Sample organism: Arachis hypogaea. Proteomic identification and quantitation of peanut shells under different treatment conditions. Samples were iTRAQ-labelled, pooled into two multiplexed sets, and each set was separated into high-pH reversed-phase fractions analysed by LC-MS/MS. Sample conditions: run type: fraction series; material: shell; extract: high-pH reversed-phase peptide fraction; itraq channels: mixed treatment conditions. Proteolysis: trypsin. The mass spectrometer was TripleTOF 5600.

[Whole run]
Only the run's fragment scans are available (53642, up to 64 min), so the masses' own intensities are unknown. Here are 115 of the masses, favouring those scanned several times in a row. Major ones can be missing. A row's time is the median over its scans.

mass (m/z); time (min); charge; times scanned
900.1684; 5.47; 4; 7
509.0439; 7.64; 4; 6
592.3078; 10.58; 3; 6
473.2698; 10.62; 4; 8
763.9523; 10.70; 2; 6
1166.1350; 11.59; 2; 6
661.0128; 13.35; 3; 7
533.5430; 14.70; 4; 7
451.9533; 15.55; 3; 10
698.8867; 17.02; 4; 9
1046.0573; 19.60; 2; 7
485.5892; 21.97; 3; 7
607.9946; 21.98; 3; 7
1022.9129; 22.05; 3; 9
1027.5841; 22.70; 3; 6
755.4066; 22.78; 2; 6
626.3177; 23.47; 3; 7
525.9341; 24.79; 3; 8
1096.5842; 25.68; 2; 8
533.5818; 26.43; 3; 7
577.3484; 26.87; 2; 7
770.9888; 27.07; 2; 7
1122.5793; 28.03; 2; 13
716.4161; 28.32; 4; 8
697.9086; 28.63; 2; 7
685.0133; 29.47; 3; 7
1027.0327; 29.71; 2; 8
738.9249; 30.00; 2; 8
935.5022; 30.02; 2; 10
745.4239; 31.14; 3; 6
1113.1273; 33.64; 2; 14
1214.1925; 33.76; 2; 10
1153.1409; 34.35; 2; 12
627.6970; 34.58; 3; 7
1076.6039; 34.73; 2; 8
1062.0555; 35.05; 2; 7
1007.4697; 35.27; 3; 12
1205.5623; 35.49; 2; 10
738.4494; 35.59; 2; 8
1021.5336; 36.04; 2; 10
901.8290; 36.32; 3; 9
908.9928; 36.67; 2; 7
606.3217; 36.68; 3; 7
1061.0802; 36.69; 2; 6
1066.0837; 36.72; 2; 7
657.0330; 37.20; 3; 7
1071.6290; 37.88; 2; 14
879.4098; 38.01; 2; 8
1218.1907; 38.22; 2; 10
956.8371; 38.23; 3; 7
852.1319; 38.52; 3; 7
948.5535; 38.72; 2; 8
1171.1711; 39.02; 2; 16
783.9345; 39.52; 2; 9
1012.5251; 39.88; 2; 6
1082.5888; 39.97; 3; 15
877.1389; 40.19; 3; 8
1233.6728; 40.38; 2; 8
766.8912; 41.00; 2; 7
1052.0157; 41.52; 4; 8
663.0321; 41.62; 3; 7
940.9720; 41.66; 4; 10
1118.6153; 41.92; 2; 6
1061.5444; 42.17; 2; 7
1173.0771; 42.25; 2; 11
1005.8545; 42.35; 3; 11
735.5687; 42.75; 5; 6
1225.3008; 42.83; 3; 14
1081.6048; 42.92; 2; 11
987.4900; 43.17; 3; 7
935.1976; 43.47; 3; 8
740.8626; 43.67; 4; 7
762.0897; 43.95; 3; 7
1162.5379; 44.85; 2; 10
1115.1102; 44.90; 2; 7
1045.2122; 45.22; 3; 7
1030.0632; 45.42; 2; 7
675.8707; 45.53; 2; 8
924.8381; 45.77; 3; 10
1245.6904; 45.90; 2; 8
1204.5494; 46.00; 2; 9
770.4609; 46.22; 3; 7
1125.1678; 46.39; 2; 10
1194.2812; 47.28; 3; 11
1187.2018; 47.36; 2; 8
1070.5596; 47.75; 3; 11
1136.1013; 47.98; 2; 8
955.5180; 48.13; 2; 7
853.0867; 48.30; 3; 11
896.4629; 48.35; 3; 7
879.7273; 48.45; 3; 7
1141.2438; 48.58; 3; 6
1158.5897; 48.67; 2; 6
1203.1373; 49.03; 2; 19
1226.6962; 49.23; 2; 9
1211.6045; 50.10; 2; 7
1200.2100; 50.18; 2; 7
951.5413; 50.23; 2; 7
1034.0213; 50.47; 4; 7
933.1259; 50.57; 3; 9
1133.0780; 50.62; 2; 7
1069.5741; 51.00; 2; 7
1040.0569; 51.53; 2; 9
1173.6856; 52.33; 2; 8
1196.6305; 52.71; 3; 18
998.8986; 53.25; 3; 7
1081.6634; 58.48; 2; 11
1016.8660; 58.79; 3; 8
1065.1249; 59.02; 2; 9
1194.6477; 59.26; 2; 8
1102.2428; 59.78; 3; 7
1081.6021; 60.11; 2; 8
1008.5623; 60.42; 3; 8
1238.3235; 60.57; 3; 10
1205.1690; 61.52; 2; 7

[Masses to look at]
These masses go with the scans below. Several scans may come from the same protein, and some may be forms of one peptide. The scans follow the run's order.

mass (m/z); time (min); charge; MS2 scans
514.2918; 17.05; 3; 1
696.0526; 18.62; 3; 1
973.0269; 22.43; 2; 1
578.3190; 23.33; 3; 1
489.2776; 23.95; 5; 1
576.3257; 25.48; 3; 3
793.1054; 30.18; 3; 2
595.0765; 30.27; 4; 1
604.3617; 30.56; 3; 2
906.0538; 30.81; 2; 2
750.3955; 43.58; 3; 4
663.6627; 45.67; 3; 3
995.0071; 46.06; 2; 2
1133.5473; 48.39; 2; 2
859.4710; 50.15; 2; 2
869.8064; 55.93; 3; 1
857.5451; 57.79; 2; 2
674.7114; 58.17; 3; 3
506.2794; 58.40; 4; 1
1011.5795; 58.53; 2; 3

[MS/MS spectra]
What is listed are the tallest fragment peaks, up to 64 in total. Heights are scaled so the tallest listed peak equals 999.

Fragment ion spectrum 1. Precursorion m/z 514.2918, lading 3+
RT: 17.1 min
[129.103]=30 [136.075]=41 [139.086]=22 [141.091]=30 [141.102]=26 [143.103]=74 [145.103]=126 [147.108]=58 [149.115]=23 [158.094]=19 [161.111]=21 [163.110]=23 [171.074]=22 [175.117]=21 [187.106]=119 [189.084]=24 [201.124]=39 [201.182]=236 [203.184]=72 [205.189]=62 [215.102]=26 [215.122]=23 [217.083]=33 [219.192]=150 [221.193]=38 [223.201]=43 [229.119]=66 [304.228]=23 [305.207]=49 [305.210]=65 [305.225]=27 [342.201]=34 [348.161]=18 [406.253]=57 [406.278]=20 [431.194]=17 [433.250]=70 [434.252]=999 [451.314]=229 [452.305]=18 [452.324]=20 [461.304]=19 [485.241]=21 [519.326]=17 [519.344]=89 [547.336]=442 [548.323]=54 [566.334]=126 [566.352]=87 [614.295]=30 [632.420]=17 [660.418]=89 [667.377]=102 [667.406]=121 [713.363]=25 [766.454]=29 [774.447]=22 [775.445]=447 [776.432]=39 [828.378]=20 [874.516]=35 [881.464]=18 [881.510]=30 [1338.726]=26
What each peak is: 451.314 (y1), 566.334 (y2), 766.454 (y4), 434.252 (b1), 547.336 (b2), 660.418 (b3), 775.445 (b4), 874.516 (b5), 406.253 (a1), 519.344 (a2), 632.420 (a3), 187.106 (internal-DV-CO), 201.124 (internal-VT), 215.102 (internal-DV), 229.119 (internal-ID), 342.201 (internal-IID), 305.210 (tag ion)
Hits:
1. (itraq8)-EIIDVTDK(itraq8) [very strong]
From: Eukaryotic translation initiation factor isoform 4E (eIF(iso)4E, A0A445AGS0)

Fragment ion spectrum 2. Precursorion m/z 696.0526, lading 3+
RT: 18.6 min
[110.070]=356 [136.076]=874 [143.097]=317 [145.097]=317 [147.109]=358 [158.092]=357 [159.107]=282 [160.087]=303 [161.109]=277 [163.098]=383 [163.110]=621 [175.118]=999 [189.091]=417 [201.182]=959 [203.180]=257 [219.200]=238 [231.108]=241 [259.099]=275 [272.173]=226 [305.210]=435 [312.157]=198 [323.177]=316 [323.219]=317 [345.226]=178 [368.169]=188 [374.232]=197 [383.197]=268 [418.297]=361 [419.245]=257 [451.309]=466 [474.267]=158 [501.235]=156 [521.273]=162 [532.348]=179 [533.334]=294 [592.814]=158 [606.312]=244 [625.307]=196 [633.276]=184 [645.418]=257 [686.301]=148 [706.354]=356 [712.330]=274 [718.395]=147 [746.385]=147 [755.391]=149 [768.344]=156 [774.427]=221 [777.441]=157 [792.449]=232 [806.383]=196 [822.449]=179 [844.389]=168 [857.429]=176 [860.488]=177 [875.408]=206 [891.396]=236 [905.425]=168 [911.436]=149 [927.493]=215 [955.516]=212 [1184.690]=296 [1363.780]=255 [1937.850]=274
What each peak is: no ion series assigned
Hits: no reliable match

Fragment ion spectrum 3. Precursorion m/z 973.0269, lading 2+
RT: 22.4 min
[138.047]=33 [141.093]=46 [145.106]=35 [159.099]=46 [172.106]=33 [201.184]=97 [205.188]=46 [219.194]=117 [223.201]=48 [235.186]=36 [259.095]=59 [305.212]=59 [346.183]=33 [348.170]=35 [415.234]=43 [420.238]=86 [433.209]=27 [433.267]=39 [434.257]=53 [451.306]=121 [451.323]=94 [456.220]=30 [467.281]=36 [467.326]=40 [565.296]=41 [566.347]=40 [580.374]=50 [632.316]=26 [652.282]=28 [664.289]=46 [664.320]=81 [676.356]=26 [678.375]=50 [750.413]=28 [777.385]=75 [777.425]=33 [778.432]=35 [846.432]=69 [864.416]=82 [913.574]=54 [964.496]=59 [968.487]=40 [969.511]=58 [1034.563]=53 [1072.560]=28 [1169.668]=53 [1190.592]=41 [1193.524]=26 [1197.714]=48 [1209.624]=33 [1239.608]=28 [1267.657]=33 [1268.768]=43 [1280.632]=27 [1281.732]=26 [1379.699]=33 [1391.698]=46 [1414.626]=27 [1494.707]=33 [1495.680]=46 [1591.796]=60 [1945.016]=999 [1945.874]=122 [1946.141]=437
What each peak is: 451.323 (y1), 566.347 (y2), 1281.732 (y9), 420.238 (b1), 664.320 (b3), 777.385 (b4), 864.416 (b5), 1280.632 (b9), 1379.699 (b10), 1494.707 (b11), 964.496 (precursor-NH3++), 305.212 (tag ion)
Hits:
1. (itraq8)-DEDISPFTAVDK(itraq8) [strong]
From: Replication factor C subunit 1 (Ahy_A03g015730, A0A445E1D9)

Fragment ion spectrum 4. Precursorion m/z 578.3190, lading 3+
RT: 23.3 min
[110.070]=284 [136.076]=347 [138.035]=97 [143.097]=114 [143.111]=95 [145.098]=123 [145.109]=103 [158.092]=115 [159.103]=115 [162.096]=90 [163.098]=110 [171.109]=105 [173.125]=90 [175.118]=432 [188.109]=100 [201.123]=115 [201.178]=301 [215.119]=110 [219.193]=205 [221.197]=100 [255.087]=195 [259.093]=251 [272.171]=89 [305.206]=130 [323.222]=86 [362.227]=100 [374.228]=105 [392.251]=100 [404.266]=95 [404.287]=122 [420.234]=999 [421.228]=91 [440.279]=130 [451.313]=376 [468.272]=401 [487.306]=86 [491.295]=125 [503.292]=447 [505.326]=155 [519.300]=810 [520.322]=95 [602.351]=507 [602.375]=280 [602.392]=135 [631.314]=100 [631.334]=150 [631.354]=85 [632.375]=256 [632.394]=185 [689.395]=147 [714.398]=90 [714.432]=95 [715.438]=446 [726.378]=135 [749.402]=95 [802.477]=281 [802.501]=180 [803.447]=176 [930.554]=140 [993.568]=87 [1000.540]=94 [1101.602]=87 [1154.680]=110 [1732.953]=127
What each peak is: 175.118 (y1), 503.292 (y4), 602.351 (y5), 715.438 (y6), 802.477 (y7), 930.554 (y8), 1101.602 (y10), 420.234 (b1), 519.300 (b2), 632.394 (b3), 803.447 (b5), 158.092 (y1-NH3), 1000.540 (b7-H2O), 392.251 (a1)
Hits:
1. (itraq8)-DVIGNQSLVSQLR [very strong]
From: Replication factor C subunit 1 (Ahy_A03g015730, A0A445E1D9)

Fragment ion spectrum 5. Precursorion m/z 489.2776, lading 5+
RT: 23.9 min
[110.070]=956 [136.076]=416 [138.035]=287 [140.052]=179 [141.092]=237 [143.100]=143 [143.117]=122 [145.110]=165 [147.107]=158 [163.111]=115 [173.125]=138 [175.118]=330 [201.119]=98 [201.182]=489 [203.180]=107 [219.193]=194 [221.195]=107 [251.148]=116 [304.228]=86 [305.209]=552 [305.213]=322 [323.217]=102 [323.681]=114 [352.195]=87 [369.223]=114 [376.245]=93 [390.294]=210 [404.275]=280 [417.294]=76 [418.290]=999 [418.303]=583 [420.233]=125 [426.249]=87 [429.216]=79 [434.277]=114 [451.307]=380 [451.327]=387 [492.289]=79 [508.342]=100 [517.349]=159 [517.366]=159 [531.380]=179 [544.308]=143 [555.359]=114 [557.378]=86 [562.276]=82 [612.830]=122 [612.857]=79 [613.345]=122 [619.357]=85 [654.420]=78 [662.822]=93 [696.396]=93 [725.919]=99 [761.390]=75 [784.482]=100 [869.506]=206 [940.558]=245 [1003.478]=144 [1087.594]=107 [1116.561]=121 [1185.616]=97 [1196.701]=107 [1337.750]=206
What each peak is: 451.307 (y1), 784.482 (y4), 369.223 (y7+++), 404.275 (b1), 517.366 (b2), 654.420 (b3), 869.506 (b5), 940.558 (b6), 1087.594 (b7), 544.308 (b7++), 612.830 (b8++), 1337.750 (b9), 725.919 (b10++), 426.249 (b5-H2O++), 352.195 (internal-LHT), 110.070 (imm H), 136.076 (imm Y), 305.209 (tag ion)
Hits:
1. (itraq8)-VLHTNAFHLIHAYGIK(itraq8) [very strong]
From: Protein SIEVE ELEMENT OCCLUSION B (DS421_19g660000, A0A6B9V9X0)

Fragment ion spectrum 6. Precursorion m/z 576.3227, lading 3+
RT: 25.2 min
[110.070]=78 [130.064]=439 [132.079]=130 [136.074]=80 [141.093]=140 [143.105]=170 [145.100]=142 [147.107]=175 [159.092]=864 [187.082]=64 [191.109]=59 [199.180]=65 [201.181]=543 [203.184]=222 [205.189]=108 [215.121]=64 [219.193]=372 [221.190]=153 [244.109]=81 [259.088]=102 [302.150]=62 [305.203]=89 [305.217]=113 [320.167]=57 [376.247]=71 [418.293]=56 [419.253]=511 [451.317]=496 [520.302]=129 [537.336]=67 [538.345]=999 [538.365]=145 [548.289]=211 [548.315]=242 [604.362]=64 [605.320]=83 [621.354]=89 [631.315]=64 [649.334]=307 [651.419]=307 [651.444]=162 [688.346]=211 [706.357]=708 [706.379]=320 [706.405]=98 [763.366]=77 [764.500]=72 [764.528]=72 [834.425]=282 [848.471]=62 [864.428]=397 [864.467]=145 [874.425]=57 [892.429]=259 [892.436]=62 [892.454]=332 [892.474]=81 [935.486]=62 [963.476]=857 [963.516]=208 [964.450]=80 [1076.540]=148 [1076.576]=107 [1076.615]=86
What each peak is: 451.317 (y1), 538.345 (y2), 651.444 (y3), 764.528 (y4), 419.253 (b1), 548.289 (b2), 649.334 (b3), 706.357 (b4), 892.454 (b5), 963.476 (b6), 1076.576 (b7), 688.346 (b4-H2O), 874.425 (b5-H2O), 520.302 (a2), 621.354 (a3), 935.486 (a6), 159.092 (imm W)
Hits:
1. (itraq8)-NETGWALLSK(itraq8) [very strong]
From: Protein SIEVE ELEMENT OCCLUSION B (DS421_19g660000, A0A6B9V9X0)

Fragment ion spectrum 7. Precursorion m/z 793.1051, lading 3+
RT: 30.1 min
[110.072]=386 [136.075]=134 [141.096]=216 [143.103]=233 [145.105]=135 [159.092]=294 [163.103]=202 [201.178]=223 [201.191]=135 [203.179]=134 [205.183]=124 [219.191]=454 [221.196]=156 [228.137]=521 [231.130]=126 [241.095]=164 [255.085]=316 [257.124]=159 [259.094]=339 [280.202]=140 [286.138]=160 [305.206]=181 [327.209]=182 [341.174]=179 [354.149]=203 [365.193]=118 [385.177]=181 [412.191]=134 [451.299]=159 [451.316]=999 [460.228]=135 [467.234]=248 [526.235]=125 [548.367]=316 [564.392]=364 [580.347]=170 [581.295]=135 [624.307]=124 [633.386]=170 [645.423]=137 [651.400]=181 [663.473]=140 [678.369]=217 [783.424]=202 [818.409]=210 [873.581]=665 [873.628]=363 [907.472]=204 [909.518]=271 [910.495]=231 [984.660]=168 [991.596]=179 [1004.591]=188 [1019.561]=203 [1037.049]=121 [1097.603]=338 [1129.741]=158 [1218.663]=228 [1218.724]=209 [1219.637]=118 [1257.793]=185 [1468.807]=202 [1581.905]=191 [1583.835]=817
What each peak is: 451.316 (y1), 564.392 (y2), 909.518 (y5), 633.386 (b3), 1019.561 (b6), 1218.663 (b8), 678.369 (b9++), 1468.807 (b10), 907.472 (b13++), 1004.591 (y6-H2O), 110.072 (imm H), 159.092 (imm W)
Hits:
1. (itraq8)-TLNTVWAQHLSEEIK(itraq8) [strong]
From: 60s ribosomal protein L1 (Ahy_A09g041646, A0A0A6ZDS7)

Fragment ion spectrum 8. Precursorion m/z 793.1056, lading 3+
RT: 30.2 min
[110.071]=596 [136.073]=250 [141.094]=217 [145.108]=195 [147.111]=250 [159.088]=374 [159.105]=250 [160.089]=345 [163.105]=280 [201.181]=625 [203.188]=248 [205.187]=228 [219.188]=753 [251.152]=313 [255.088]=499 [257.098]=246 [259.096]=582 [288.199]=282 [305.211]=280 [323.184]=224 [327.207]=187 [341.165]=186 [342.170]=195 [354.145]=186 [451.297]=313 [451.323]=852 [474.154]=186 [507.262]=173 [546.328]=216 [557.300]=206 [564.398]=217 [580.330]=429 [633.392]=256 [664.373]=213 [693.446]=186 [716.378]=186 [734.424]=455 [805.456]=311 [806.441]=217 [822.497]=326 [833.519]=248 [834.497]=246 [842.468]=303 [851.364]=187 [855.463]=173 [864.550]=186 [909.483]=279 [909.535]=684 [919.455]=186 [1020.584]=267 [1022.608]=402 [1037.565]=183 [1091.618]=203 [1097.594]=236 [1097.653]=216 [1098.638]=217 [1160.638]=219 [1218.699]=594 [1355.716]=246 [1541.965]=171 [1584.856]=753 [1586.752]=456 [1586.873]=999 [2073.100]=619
Same precursor as scan 7 and at about the same time. The peaks in common include scan 7's b3, y1, y2 and y5.
What each peak is: 451.323 (y1), 564.398 (y2), 693.446 (y3), 822.497 (y4), 909.535 (y5), 1022.608 (y6), 580.330 (y7++), 633.392 (b3), 734.424 (b4), 833.519 (b5), 1218.699 (b8), 1355.716 (b9), 805.456 (y4-NH3), 110.071 (imm H)
Hits:
1. (itraq8)-TLNTVWAQHLSEEIK(itraq8) [very strong]
From: 60s ribosomal protein L1 (Ahy_A09g041646, A0A0A6ZDS7)

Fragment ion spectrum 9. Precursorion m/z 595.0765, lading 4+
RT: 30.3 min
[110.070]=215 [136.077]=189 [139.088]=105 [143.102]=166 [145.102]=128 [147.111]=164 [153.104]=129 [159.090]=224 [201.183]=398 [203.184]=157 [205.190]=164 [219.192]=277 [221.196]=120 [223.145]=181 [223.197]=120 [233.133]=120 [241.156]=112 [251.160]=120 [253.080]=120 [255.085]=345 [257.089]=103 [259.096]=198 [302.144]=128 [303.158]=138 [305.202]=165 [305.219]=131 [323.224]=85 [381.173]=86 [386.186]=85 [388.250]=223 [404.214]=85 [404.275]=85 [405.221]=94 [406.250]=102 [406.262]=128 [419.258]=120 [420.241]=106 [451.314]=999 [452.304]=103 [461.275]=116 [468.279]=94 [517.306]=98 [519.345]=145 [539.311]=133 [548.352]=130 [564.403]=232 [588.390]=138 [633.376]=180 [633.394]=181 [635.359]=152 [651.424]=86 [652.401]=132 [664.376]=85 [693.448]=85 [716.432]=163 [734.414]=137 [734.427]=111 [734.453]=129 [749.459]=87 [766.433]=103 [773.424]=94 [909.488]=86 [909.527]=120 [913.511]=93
The same neutral mass as scan 7, at another charge and at about the same time. Recurring here: scan 7's b3, y1, y2 and y5.
What each peak is: 451.314 (y1), 564.403 (y2), 693.448 (y3), 909.527 (y5), 406.262 (b1), 519.345 (b2), 633.394 (b3), 734.427 (b4), 635.359 (y8-H2O++), 716.432 (b4-H2O), 386.186 (internal-WAQ), 110.070 (imm H), 159.090 (imm W)
Hits:
1. (itraq8)-TLNTVWAQHLSEEIK(itraq8) [very strong]
From: 60s ribosomal protein L1 (Ahy_A09g041646, A0A0A6ZDS7)

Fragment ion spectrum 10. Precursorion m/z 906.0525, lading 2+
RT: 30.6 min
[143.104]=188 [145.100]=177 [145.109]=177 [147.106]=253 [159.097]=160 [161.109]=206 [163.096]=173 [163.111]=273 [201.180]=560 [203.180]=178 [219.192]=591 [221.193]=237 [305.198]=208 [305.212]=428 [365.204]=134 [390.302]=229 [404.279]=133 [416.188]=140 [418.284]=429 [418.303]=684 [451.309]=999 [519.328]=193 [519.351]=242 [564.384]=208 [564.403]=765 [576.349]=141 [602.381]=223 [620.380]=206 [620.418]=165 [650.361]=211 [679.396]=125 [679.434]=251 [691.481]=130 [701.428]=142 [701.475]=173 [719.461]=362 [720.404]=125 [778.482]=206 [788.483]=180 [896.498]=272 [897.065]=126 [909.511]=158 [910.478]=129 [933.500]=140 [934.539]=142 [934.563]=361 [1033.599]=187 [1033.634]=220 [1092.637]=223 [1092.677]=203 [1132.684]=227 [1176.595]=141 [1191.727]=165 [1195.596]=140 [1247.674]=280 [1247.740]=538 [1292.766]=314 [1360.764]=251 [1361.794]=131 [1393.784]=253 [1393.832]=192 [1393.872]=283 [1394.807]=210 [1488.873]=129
What each peak is: 451.309 (y1), 564.403 (y2), 679.434 (y3), 1092.637 (y7), 1191.727 (y8), 1292.766 (y9), 1393.832 (y10), 418.303 (b1), 519.351 (b2), 620.380 (b3), 719.461 (b4), 934.563 (b6), 1033.634 (b7), 1132.684 (b8), 602.381 (b3-H2O), 788.483 (b5-H2O), 390.302 (a1), 897.065 (precursor-H2O++), 305.212 (tag ion)
Hits:
1. (itraq8)-ITTVSQVVDLK(itraq8) [very strong]
From: Bark agglutinin (Ahy_B09g098671, A0A444XRS0)

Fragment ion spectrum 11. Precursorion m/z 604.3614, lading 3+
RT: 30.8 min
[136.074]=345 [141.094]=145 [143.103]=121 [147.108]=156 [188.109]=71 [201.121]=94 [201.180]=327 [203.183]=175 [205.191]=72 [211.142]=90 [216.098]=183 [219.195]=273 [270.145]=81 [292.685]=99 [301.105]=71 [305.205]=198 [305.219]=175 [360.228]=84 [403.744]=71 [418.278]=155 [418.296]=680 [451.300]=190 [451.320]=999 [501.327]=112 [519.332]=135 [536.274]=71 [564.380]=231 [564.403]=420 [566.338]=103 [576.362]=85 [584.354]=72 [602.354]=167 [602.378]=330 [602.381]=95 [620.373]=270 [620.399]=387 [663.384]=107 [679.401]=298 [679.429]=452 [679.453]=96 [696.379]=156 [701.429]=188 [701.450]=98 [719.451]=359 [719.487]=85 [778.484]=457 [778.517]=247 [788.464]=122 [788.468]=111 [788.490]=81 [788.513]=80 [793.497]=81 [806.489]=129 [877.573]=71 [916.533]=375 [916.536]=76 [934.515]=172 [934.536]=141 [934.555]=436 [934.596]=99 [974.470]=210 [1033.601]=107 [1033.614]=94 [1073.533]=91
The same neutral mass as scan 10, at another charge and at about the same time. Recurring here: that scan's b1, b4, b6, b7, y1, y2 and y3.
What each peak is: 451.320 (y1), 564.403 (y2), 679.429 (y3), 778.484 (y4), 877.573 (y5), 418.296 (b1), 620.399 (b3), 719.451 (b4), 806.489 (b5), 934.555 (b6), 1033.614 (b7), 501.327 (b2-H2O), 602.381 (b3-H2O), 701.450 (b4-H2O), 788.490 (b5-H2O), 916.536 (b6-H2O), 216.098 (internal-SQ)
Hits:
1. (itraq8)-ITTVSQVVDLK(itraq8) [very strong]
From: Bark agglutinin (Ahy_B09g098671, A0A444XRS0)

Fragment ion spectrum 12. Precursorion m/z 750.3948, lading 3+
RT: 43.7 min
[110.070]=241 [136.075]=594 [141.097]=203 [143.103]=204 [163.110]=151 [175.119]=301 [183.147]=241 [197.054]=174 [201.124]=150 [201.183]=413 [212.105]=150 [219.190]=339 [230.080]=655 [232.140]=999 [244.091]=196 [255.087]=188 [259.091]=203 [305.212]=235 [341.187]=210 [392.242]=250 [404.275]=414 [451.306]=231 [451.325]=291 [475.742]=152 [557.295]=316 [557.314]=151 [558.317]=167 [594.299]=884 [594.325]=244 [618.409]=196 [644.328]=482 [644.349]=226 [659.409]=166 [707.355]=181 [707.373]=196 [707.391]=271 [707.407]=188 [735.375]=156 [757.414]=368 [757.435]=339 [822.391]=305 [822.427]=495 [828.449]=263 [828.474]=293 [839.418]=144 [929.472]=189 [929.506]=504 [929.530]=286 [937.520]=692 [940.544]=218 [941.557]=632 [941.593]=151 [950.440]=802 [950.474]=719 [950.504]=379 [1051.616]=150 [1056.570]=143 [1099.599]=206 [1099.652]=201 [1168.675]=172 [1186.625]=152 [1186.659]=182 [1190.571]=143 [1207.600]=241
What each peak is: 175.119 (y1), 232.140 (y2), 557.295 (y5), 644.328 (y6), 757.414 (y7), 828.449 (y8), 929.506 (y9), 1099.599 (y11), 1186.659 (y12), 929.472 (y18++), 392.242 (b1), 594.299 (b3), 707.391 (b4), 822.427 (b5), 950.474 (b6), 1207.600 (b9), 1190.571 (b9-NH3), 305.212 (tag ion)
Hits:
1. (itraq8)-SSDLDQLSGLTALSPLDGR [very strong]
From: Adenylosuccinate lyase (Ahy_B08g091009, A0A444Y1C4)

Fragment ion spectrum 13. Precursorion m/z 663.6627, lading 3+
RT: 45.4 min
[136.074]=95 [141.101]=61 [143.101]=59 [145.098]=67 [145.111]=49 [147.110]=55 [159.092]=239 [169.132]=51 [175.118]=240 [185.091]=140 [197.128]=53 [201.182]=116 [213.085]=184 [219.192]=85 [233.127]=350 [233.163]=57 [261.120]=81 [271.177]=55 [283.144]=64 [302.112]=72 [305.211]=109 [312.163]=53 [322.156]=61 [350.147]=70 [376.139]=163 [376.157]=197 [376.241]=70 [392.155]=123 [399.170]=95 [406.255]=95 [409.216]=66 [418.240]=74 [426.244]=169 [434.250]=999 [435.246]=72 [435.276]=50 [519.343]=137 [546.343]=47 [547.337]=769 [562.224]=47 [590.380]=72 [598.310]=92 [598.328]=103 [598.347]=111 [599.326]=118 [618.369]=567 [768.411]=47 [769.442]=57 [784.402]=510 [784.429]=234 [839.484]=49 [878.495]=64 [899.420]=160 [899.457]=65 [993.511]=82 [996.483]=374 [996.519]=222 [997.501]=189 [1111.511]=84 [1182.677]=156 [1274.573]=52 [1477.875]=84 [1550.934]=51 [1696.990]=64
What each peak is: 175.118 (y1), 435.276 (y3), 598.328 (y4), 784.402 (y5), 899.420 (y6), 996.483 (y7), 1111.511 (y8), 1274.573 (y9), 434.250 (b1), 547.337 (b2), 618.369 (b3), 878.495 (b5), 993.511 (b6), 271.177 (y2-NH3), 418.240 (y3-NH3), 406.255 (a1), 519.343 (a2), 590.380 (a3), 185.091 (internal-DP-CO), 213.085 (internal-DP), 233.127 (internal-PY-CO), 261.120 (internal-PY), 302.112 (internal-DW), 350.147 (internal-WY), 562.224 (internal-PDWY), 136.074 (imm Y), 159.092 (imm W), 305.211 (tag ion)
Hits:
1. (itraq8)-ELAPYDPDWYFIR [very strong]
From: 40S ribosomal protein (Ahy_A04g017556, A0A445DBF3)

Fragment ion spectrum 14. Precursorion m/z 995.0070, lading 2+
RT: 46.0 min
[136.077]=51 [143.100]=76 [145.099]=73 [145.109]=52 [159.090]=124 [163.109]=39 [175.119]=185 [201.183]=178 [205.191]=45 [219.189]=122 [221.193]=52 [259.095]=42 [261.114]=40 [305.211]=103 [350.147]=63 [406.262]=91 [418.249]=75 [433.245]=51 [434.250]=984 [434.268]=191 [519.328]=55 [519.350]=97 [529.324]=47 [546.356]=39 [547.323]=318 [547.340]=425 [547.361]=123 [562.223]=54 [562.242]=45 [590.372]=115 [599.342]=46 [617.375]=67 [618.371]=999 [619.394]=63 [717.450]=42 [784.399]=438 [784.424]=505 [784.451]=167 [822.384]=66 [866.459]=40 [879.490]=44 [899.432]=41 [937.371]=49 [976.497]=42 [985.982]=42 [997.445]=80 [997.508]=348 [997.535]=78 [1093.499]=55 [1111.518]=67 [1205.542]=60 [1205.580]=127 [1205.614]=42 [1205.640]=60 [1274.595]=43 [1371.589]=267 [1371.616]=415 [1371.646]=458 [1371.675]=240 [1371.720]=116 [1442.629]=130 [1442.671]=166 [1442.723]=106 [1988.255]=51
The same neutral mass as scan 13, in a different charge state. The peaks in common include that scan's b1, b2, b3, y1, y6, y8 and y9.
What each peak is: 175.119 (y1), 784.424 (y5), 899.432 (y6), 1111.518 (y8), 1274.595 (y9), 1371.646 (y10), 1442.671 (y11), 434.250 (b1), 547.340 (b2), 618.371 (b3), 1205.614 (b8), 418.249 (y3-NH3), 1093.499 (y8-H2O), 529.324 (b2-H2O), 406.262 (a1), 519.350 (a2), 590.372 (a3), 985.982 (precursor-H2O++), 350.147 (internal-WY), 822.384 (internal-PDWYFI), 136.077 (imm Y), 159.090 (imm W), 305.211 (tag ion)
Hits:
1. (itraq8)-ELAPYDPDWYFIR [very strong]
From: 40S ribosomal protein (Ahy_A04g017556, A0A445DBF3)

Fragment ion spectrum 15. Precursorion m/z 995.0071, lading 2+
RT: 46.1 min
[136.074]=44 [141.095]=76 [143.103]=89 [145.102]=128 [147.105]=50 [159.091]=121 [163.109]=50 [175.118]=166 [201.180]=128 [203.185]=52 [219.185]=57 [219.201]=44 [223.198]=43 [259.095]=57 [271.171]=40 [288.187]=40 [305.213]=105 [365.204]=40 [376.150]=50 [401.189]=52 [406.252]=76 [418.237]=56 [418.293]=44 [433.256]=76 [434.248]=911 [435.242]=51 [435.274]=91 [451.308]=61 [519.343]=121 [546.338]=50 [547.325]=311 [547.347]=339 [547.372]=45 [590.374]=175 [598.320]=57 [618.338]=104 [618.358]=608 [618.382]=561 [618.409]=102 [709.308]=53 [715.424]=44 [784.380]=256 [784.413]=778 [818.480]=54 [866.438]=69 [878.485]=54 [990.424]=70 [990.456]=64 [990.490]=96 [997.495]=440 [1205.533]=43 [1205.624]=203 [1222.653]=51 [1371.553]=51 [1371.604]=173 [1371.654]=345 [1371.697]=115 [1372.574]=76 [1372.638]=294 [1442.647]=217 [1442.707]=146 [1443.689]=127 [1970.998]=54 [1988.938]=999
Same precursor as scan 14 and at about the same time. Recurring here: scan 14's b1, b2, b3, y1, y5, y10 and y11.
What each peak is: 175.118 (y1), 435.274 (y3), 784.413 (y5), 1371.654 (y10), 1442.647 (y11), 434.248 (b1), 547.347 (b2), 618.382 (b3), 715.424 (b4), 878.485 (b5), 271.171 (y2-NH3), 418.237 (y3-NH3), 519.343 (a2), 590.374 (a3), 376.150 (internal-PYD), 136.074 (imm Y), 159.091 (imm W), 305.213 (tag ion)
Hits:
1. (itraq8)-ELAPYDPDWYFIR [very strong]
From: 40S ribosomal protein (Ahy_A04g017556, A0A445DBF3)

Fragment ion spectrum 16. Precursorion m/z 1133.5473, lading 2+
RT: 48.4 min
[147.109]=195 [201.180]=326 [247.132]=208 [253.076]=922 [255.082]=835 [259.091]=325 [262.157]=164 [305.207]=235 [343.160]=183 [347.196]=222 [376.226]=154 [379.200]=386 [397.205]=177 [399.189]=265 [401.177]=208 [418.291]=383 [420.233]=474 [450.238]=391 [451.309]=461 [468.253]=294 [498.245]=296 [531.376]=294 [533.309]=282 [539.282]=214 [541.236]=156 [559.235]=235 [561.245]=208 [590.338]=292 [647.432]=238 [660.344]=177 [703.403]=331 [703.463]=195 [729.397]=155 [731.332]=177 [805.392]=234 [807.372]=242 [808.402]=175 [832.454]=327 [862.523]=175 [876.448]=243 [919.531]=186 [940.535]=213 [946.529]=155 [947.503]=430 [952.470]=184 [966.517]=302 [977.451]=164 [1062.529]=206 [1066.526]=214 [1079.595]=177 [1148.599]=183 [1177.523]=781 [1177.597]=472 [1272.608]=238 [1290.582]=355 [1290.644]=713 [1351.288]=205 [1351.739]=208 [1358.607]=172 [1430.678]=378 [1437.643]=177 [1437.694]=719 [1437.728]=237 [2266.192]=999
What each peak is: no ion series assigned
Hits: unidentified

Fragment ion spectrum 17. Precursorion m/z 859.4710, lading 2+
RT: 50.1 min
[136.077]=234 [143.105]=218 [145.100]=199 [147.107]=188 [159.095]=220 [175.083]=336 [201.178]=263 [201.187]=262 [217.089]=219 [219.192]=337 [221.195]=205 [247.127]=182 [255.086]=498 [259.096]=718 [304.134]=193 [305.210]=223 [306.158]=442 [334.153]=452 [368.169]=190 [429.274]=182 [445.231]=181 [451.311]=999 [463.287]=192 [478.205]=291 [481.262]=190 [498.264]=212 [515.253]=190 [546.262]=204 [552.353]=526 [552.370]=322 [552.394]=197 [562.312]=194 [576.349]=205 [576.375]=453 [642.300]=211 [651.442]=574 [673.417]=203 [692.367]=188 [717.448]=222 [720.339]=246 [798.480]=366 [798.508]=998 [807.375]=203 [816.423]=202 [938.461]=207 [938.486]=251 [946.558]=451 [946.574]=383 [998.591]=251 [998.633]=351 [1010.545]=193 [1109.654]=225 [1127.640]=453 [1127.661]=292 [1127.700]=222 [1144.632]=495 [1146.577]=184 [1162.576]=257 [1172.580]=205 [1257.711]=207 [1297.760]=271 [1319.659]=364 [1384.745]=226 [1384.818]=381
What each peak is: 451.311 (y1), 552.370 (y2), 651.442 (y3), 798.508 (y4), 998.633 (y6), 1127.661 (y7), 1297.760 (y9), 1384.818 (y10), 334.153 (b2), 478.205 (b4), 720.339 (b6), 807.375 (b7), 1109.654 (y7-H2O), 306.158 (a2), 159.095 (imm W)
Hits:
1. FWSGIESLFVTK(itraq8) [very strong]
From: Protein SIEVE ELEMENT OCCLUSION B (DS421_19g660000, A0A6B9V9X0)

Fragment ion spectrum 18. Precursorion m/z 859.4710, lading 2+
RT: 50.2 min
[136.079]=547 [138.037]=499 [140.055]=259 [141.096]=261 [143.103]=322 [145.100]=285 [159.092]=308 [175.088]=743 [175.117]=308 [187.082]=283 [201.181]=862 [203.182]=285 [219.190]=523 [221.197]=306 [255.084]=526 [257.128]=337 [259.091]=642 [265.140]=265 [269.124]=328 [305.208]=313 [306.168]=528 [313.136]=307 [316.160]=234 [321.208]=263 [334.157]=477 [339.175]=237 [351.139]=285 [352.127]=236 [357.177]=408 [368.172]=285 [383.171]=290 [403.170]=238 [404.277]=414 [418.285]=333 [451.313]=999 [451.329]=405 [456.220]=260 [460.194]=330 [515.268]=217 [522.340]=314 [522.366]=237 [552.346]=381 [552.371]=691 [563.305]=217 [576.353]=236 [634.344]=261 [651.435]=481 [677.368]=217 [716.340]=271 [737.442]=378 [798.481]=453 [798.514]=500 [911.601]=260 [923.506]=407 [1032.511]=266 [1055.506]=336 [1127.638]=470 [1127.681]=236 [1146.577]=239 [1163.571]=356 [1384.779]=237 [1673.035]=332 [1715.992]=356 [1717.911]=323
The same precursor as scan 17 and at about the same time. Shared peaks include that scan's b2, y1, y2, y3, y4 and y7.
What each peak is: 451.313 (y1), 552.371 (y2), 651.435 (y3), 798.514 (y4), 911.601 (y5), 1127.681 (y7), 1384.779 (y10), 334.157 (b2), 403.170 (b3-H2O), 460.194 (b4-H2O), 306.168 (a2), 159.092 (imm W)
Hits:
1. FWSGIESLFVTK(itraq8) [very strong]
From: Protein SIEVE ELEMENT OCCLUSION B (DS421_19g660000, A0A6B9V9X0)

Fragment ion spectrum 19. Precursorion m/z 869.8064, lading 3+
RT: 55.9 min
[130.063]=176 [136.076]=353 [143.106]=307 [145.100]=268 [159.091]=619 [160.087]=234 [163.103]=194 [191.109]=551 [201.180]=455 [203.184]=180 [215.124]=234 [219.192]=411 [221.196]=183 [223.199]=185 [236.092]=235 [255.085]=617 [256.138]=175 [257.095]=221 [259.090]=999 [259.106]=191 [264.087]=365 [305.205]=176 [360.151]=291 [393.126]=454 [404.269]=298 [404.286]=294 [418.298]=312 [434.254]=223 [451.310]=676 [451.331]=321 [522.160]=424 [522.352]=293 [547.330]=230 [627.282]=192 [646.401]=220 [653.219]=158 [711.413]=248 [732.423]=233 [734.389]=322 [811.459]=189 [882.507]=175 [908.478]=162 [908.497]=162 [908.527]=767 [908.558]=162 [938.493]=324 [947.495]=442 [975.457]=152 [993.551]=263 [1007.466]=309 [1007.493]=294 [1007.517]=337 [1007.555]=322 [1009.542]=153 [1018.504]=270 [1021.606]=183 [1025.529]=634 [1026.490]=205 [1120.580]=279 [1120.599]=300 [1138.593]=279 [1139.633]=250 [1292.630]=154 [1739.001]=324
What each peak is: 451.310 (y1), 522.352 (y2), 811.459 (y5), 908.527 (y6), 1021.606 (y7), 404.286 (b1), 734.389 (b4), 938.493 (b6), 1025.529 (b7), 1138.593 (b8), 1007.517 (b7-H2O), 1120.599 (b8-H2O)
Hits:
1. (itraq8)-VNTDFGSIFSTLLPGTMAK(itraq8) [very strong]
From: Structural maintenance of chromosomes protein (Ahy_B08g089825, A0A444XYY1)

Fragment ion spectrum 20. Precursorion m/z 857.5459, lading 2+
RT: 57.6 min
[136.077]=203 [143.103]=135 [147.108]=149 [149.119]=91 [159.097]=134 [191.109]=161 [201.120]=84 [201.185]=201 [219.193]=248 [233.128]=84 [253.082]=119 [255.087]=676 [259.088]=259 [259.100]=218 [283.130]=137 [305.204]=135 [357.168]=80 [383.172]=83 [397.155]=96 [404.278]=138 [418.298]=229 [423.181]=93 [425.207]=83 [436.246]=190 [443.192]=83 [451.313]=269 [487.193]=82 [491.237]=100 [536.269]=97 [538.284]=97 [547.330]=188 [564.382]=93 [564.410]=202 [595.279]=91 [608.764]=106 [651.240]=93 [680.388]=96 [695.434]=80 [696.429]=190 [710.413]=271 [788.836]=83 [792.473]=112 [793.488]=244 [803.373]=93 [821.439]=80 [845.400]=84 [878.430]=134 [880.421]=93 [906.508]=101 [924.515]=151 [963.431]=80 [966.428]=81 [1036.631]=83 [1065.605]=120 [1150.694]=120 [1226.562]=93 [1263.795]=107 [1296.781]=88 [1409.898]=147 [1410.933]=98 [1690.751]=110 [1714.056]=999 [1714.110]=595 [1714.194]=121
What each peak is: 451.313 (y1), 564.410 (y2), 418.298 (b1), 1150.694 (b5), 1263.795 (b6), 1714.110 (precursor)
Hits:
1. (itraq8)-LGENK(itraq8)LK(itraq8) [very weak]
2. (itraq8)-LEYLTLLLK(itraq8) [very weak]

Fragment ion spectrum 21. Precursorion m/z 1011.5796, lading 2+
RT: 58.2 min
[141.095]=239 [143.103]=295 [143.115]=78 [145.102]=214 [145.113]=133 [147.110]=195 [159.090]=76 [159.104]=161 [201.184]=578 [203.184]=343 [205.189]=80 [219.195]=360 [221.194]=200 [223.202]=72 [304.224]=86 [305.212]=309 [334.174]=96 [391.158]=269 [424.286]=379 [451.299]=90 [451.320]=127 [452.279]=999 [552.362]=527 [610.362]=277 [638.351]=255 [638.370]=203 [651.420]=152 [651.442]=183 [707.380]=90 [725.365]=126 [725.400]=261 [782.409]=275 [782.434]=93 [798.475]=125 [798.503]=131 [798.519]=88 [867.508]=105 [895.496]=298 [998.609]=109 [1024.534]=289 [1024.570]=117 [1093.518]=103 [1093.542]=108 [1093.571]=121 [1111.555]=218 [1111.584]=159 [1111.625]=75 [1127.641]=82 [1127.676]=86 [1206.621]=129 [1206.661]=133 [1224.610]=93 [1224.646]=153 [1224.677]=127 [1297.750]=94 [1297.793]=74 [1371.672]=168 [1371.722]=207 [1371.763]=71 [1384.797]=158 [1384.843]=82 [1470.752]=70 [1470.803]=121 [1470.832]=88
Compared with scan 17, the neutral mass is about 304.22 Da heavier. Recurring here: that scan's y1, y2, y3, y4, y7, y9 and y10. Shifted by that mass: scan 17's b2 to 638.370, b4 to 782.409, b6 to 1024.534, b7 to 1111.584.
What each peak is: 451.320 (y1), 552.362 (y2), 651.442 (y3), 798.503 (y4), 998.609 (y6), 1127.676 (y7), 1297.750 (y9), 1384.797 (y10), 452.279 (b1), 638.370 (b2), 725.400 (b3), 782.409 (b4), 895.496 (b5), 1024.534 (b6), 1111.584 (b7), 1224.646 (b8), 1371.722 (b9), 1470.803 (b10), 707.380 (b3-H2O), 1093.571 (b7-H2O), 1206.661 (b8-H2O), 424.286 (a1), 610.362 (a2), 159.090 (imm W), 305.212 (tag ion)
Hits:
1. (itraq8)-FWSGIESLFVTK(itraq8) [very strong]
From: Protein SIEVE ELEMENT OCCLUSION B (DS421_19g660000, A0A6B9V9X0)

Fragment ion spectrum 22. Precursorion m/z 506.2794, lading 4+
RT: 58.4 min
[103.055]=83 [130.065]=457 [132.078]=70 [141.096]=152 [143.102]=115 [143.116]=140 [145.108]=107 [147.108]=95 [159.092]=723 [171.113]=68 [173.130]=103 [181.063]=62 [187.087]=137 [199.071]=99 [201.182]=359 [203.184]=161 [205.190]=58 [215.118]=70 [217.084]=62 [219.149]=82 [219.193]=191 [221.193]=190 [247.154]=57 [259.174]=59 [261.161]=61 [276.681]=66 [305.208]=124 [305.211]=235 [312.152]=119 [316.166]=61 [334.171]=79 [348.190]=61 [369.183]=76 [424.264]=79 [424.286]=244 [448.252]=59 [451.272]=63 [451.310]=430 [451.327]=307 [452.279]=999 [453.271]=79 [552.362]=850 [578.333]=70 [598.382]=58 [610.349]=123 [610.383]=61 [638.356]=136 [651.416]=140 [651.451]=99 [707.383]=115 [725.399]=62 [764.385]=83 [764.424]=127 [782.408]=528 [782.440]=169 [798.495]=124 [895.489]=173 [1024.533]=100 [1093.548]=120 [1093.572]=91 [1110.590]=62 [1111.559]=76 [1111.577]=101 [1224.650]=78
The same neutral mass as scan 21, in a different charge state and at about the same time. The peaks in common include scan 21's b4, b5, b6, b7, b8, y1, y2 and y4.
What each peak is: 451.310 (y1), 552.362 (y2), 276.681 (y2++), 798.495 (y4), 452.279 (b1), 638.356 (b2), 782.408 (b4), 895.489 (b5), 1024.533 (b6), 1111.577 (b7), 1224.650 (b8), 707.383 (b3-H2O), 1093.548 (b7-H2O), 424.286 (a1), 143.116 (internal-GI-CO), 171.113 (internal-GI), 348.190 (internal-SLF), 159.092 (imm W), 305.211 (tag ion)
Hits:
1. (itraq8)-FWSGIESLFVTK(itraq8) [very strong]
From: Protein SIEVE ELEMENT OCCLUSION B (DS421_19g660000, A0A6B9V9X0)

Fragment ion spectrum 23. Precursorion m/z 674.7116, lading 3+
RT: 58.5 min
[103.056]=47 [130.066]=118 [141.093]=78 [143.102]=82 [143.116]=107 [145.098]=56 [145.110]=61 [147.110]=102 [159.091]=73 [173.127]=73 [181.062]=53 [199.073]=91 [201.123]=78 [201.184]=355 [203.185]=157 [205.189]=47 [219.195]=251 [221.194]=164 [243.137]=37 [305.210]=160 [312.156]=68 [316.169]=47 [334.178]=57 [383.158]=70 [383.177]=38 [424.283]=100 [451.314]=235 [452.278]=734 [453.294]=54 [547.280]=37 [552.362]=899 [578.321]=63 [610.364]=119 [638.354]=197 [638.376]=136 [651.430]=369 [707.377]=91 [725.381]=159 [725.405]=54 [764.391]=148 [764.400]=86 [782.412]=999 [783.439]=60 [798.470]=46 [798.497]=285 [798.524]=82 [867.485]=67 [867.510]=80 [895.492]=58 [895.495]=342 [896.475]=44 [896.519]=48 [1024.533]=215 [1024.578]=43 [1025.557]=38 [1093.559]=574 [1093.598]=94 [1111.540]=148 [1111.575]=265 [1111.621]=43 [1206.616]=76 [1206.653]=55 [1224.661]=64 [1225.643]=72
The same neutral mass as scan 22, in a different charge state and at about the same time. Recurring here: scan 22's b4, b5, b6, b7, b8, y1, y2 and y4.
What each peak is: 451.314 (y1), 552.362 (y2), 651.430 (y3), 798.497 (y4), 452.278 (b1), 638.354 (b2), 725.381 (b3), 782.412 (b4), 895.495 (b5), 1024.533 (b6), 1111.575 (b7), 1224.661 (b8), 707.377 (b3-H2O), 764.400 (b4-H2O), 1093.559 (b7-H2O), 1206.653 (b8-H2O), 424.283 (a1), 610.364 (a2), 173.127 (internal-SL-CO), 201.123 (internal-SL), 159.091 (imm W), 305.210 (tag ion)
Hits:
1. (itraq8)-FWSGIESLFVTK(itraq8) [very strong]
From: Protein SIEVE ELEMENT OCCLUSION B (DS421_19g660000, A0A6B9V9X0)

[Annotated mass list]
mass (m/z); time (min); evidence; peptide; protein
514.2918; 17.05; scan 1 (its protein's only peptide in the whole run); (itraq8)-EIIDVTDK(itraq8); eIF(iso)4E (rests on one peptide)
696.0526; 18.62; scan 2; not assigned; -
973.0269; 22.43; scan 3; (itraq8)-DEDISPFTAVDK(itraq8); Replication factor C subunit 1 (A0A445E1D9)
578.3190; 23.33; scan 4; (itraq8)-DVIGNQSLVSQLR; Replication factor C subunit 1 (A0A445E1D9)
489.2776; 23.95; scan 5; (itraq8)-VLHTNAFHLIHAYGIK(itraq8); Protein SIEVE ELEMENT OCCLUSION B (A0A6B9V9X0)
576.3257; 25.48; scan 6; (itraq8)-NETGWALLSK(itraq8); Protein SIEVE ELEMENT OCCLUSION B (A0A6B9V9X0)
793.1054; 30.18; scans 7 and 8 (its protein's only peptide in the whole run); (itraq8)-TLNTVWAQHLSEEIK(itraq8); 60s ribosomal protein L1 (A0A0A6ZDS7) (rests on one peptide)
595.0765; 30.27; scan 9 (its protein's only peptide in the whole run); (itraq8)-TLNTVWAQHLSEEIK(itraq8); 60s ribosomal protein L1 (A0A0A6ZDS7) (rests on one peptide)
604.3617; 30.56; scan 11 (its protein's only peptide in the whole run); (itraq8)-ITTVSQVVDLK(itraq8); Bark agglutinin (A0A444XRS0) (rests on one peptide)
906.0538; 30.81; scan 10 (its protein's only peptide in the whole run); (itraq8)-ITTVSQVVDLK(itraq8); Bark agglutinin (A0A444XRS0) (rests on one peptide)
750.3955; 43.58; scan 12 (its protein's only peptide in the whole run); (itraq8)-SSDLDQLSGLTALSPLDGR; Adenylosuccinate lyase (A0A444Y1C4) (rests on one peptide)
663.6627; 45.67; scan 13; (itraq8)-ELAPYDPDWYFIR; 40S ribosomal protein (A0A445DBF3)
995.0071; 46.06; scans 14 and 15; (itraq8)-ELAPYDPDWYFIR; 40S ribosomal protein (A0A445DBF3)
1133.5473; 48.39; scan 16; not assigned; -
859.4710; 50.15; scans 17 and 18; FWSGIESLFVTK(itraq8); Protein SIEVE ELEMENT OCCLUSION B (A0A6B9V9X0)
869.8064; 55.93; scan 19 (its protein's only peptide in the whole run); (itraq8)-VNTDFGSIFSTLLPGTMAK(itraq8); Structural maintenance of chromosomes protein (A0A444XYY1) (rests on one peptide)
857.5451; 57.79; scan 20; (itraq8)-LGENK(itraq8)LK(itraq8) (only a guess); -
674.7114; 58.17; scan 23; (itraq8)-FWSGIESLFVTK(itraq8); Protein SIEVE ELEMENT OCCLUSION B (A0A6B9V9X0)
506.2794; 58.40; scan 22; (itraq8)-FWSGIESLFVTK(itraq8); Protein SIEVE ELEMENT OCCLUSION B (A0A6B9V9X0)
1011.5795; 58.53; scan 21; (itraq8)-FWSGIESLFVTK(itraq8); Protein SIEVE ELEMENT OCCLUSION B (A0A6B9V9X0)

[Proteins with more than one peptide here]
- Scans 3 and 4: 2 peptides of Replication factor C subunit 1 (Ahy_A03g015730, A0A445E1D9). These scans cover residues 375-387 and 619-630 of its 973 residues.
- Scans 5, 6, 17, 18, 21, 22 and 23: 3 peptides of Protein SIEVE ELEMENT OCCLUSION B (DS421_19g660000, A0A6B9V9X0). These scans cover residues 429-444, 535-546 and 567-576 of its 671 residues.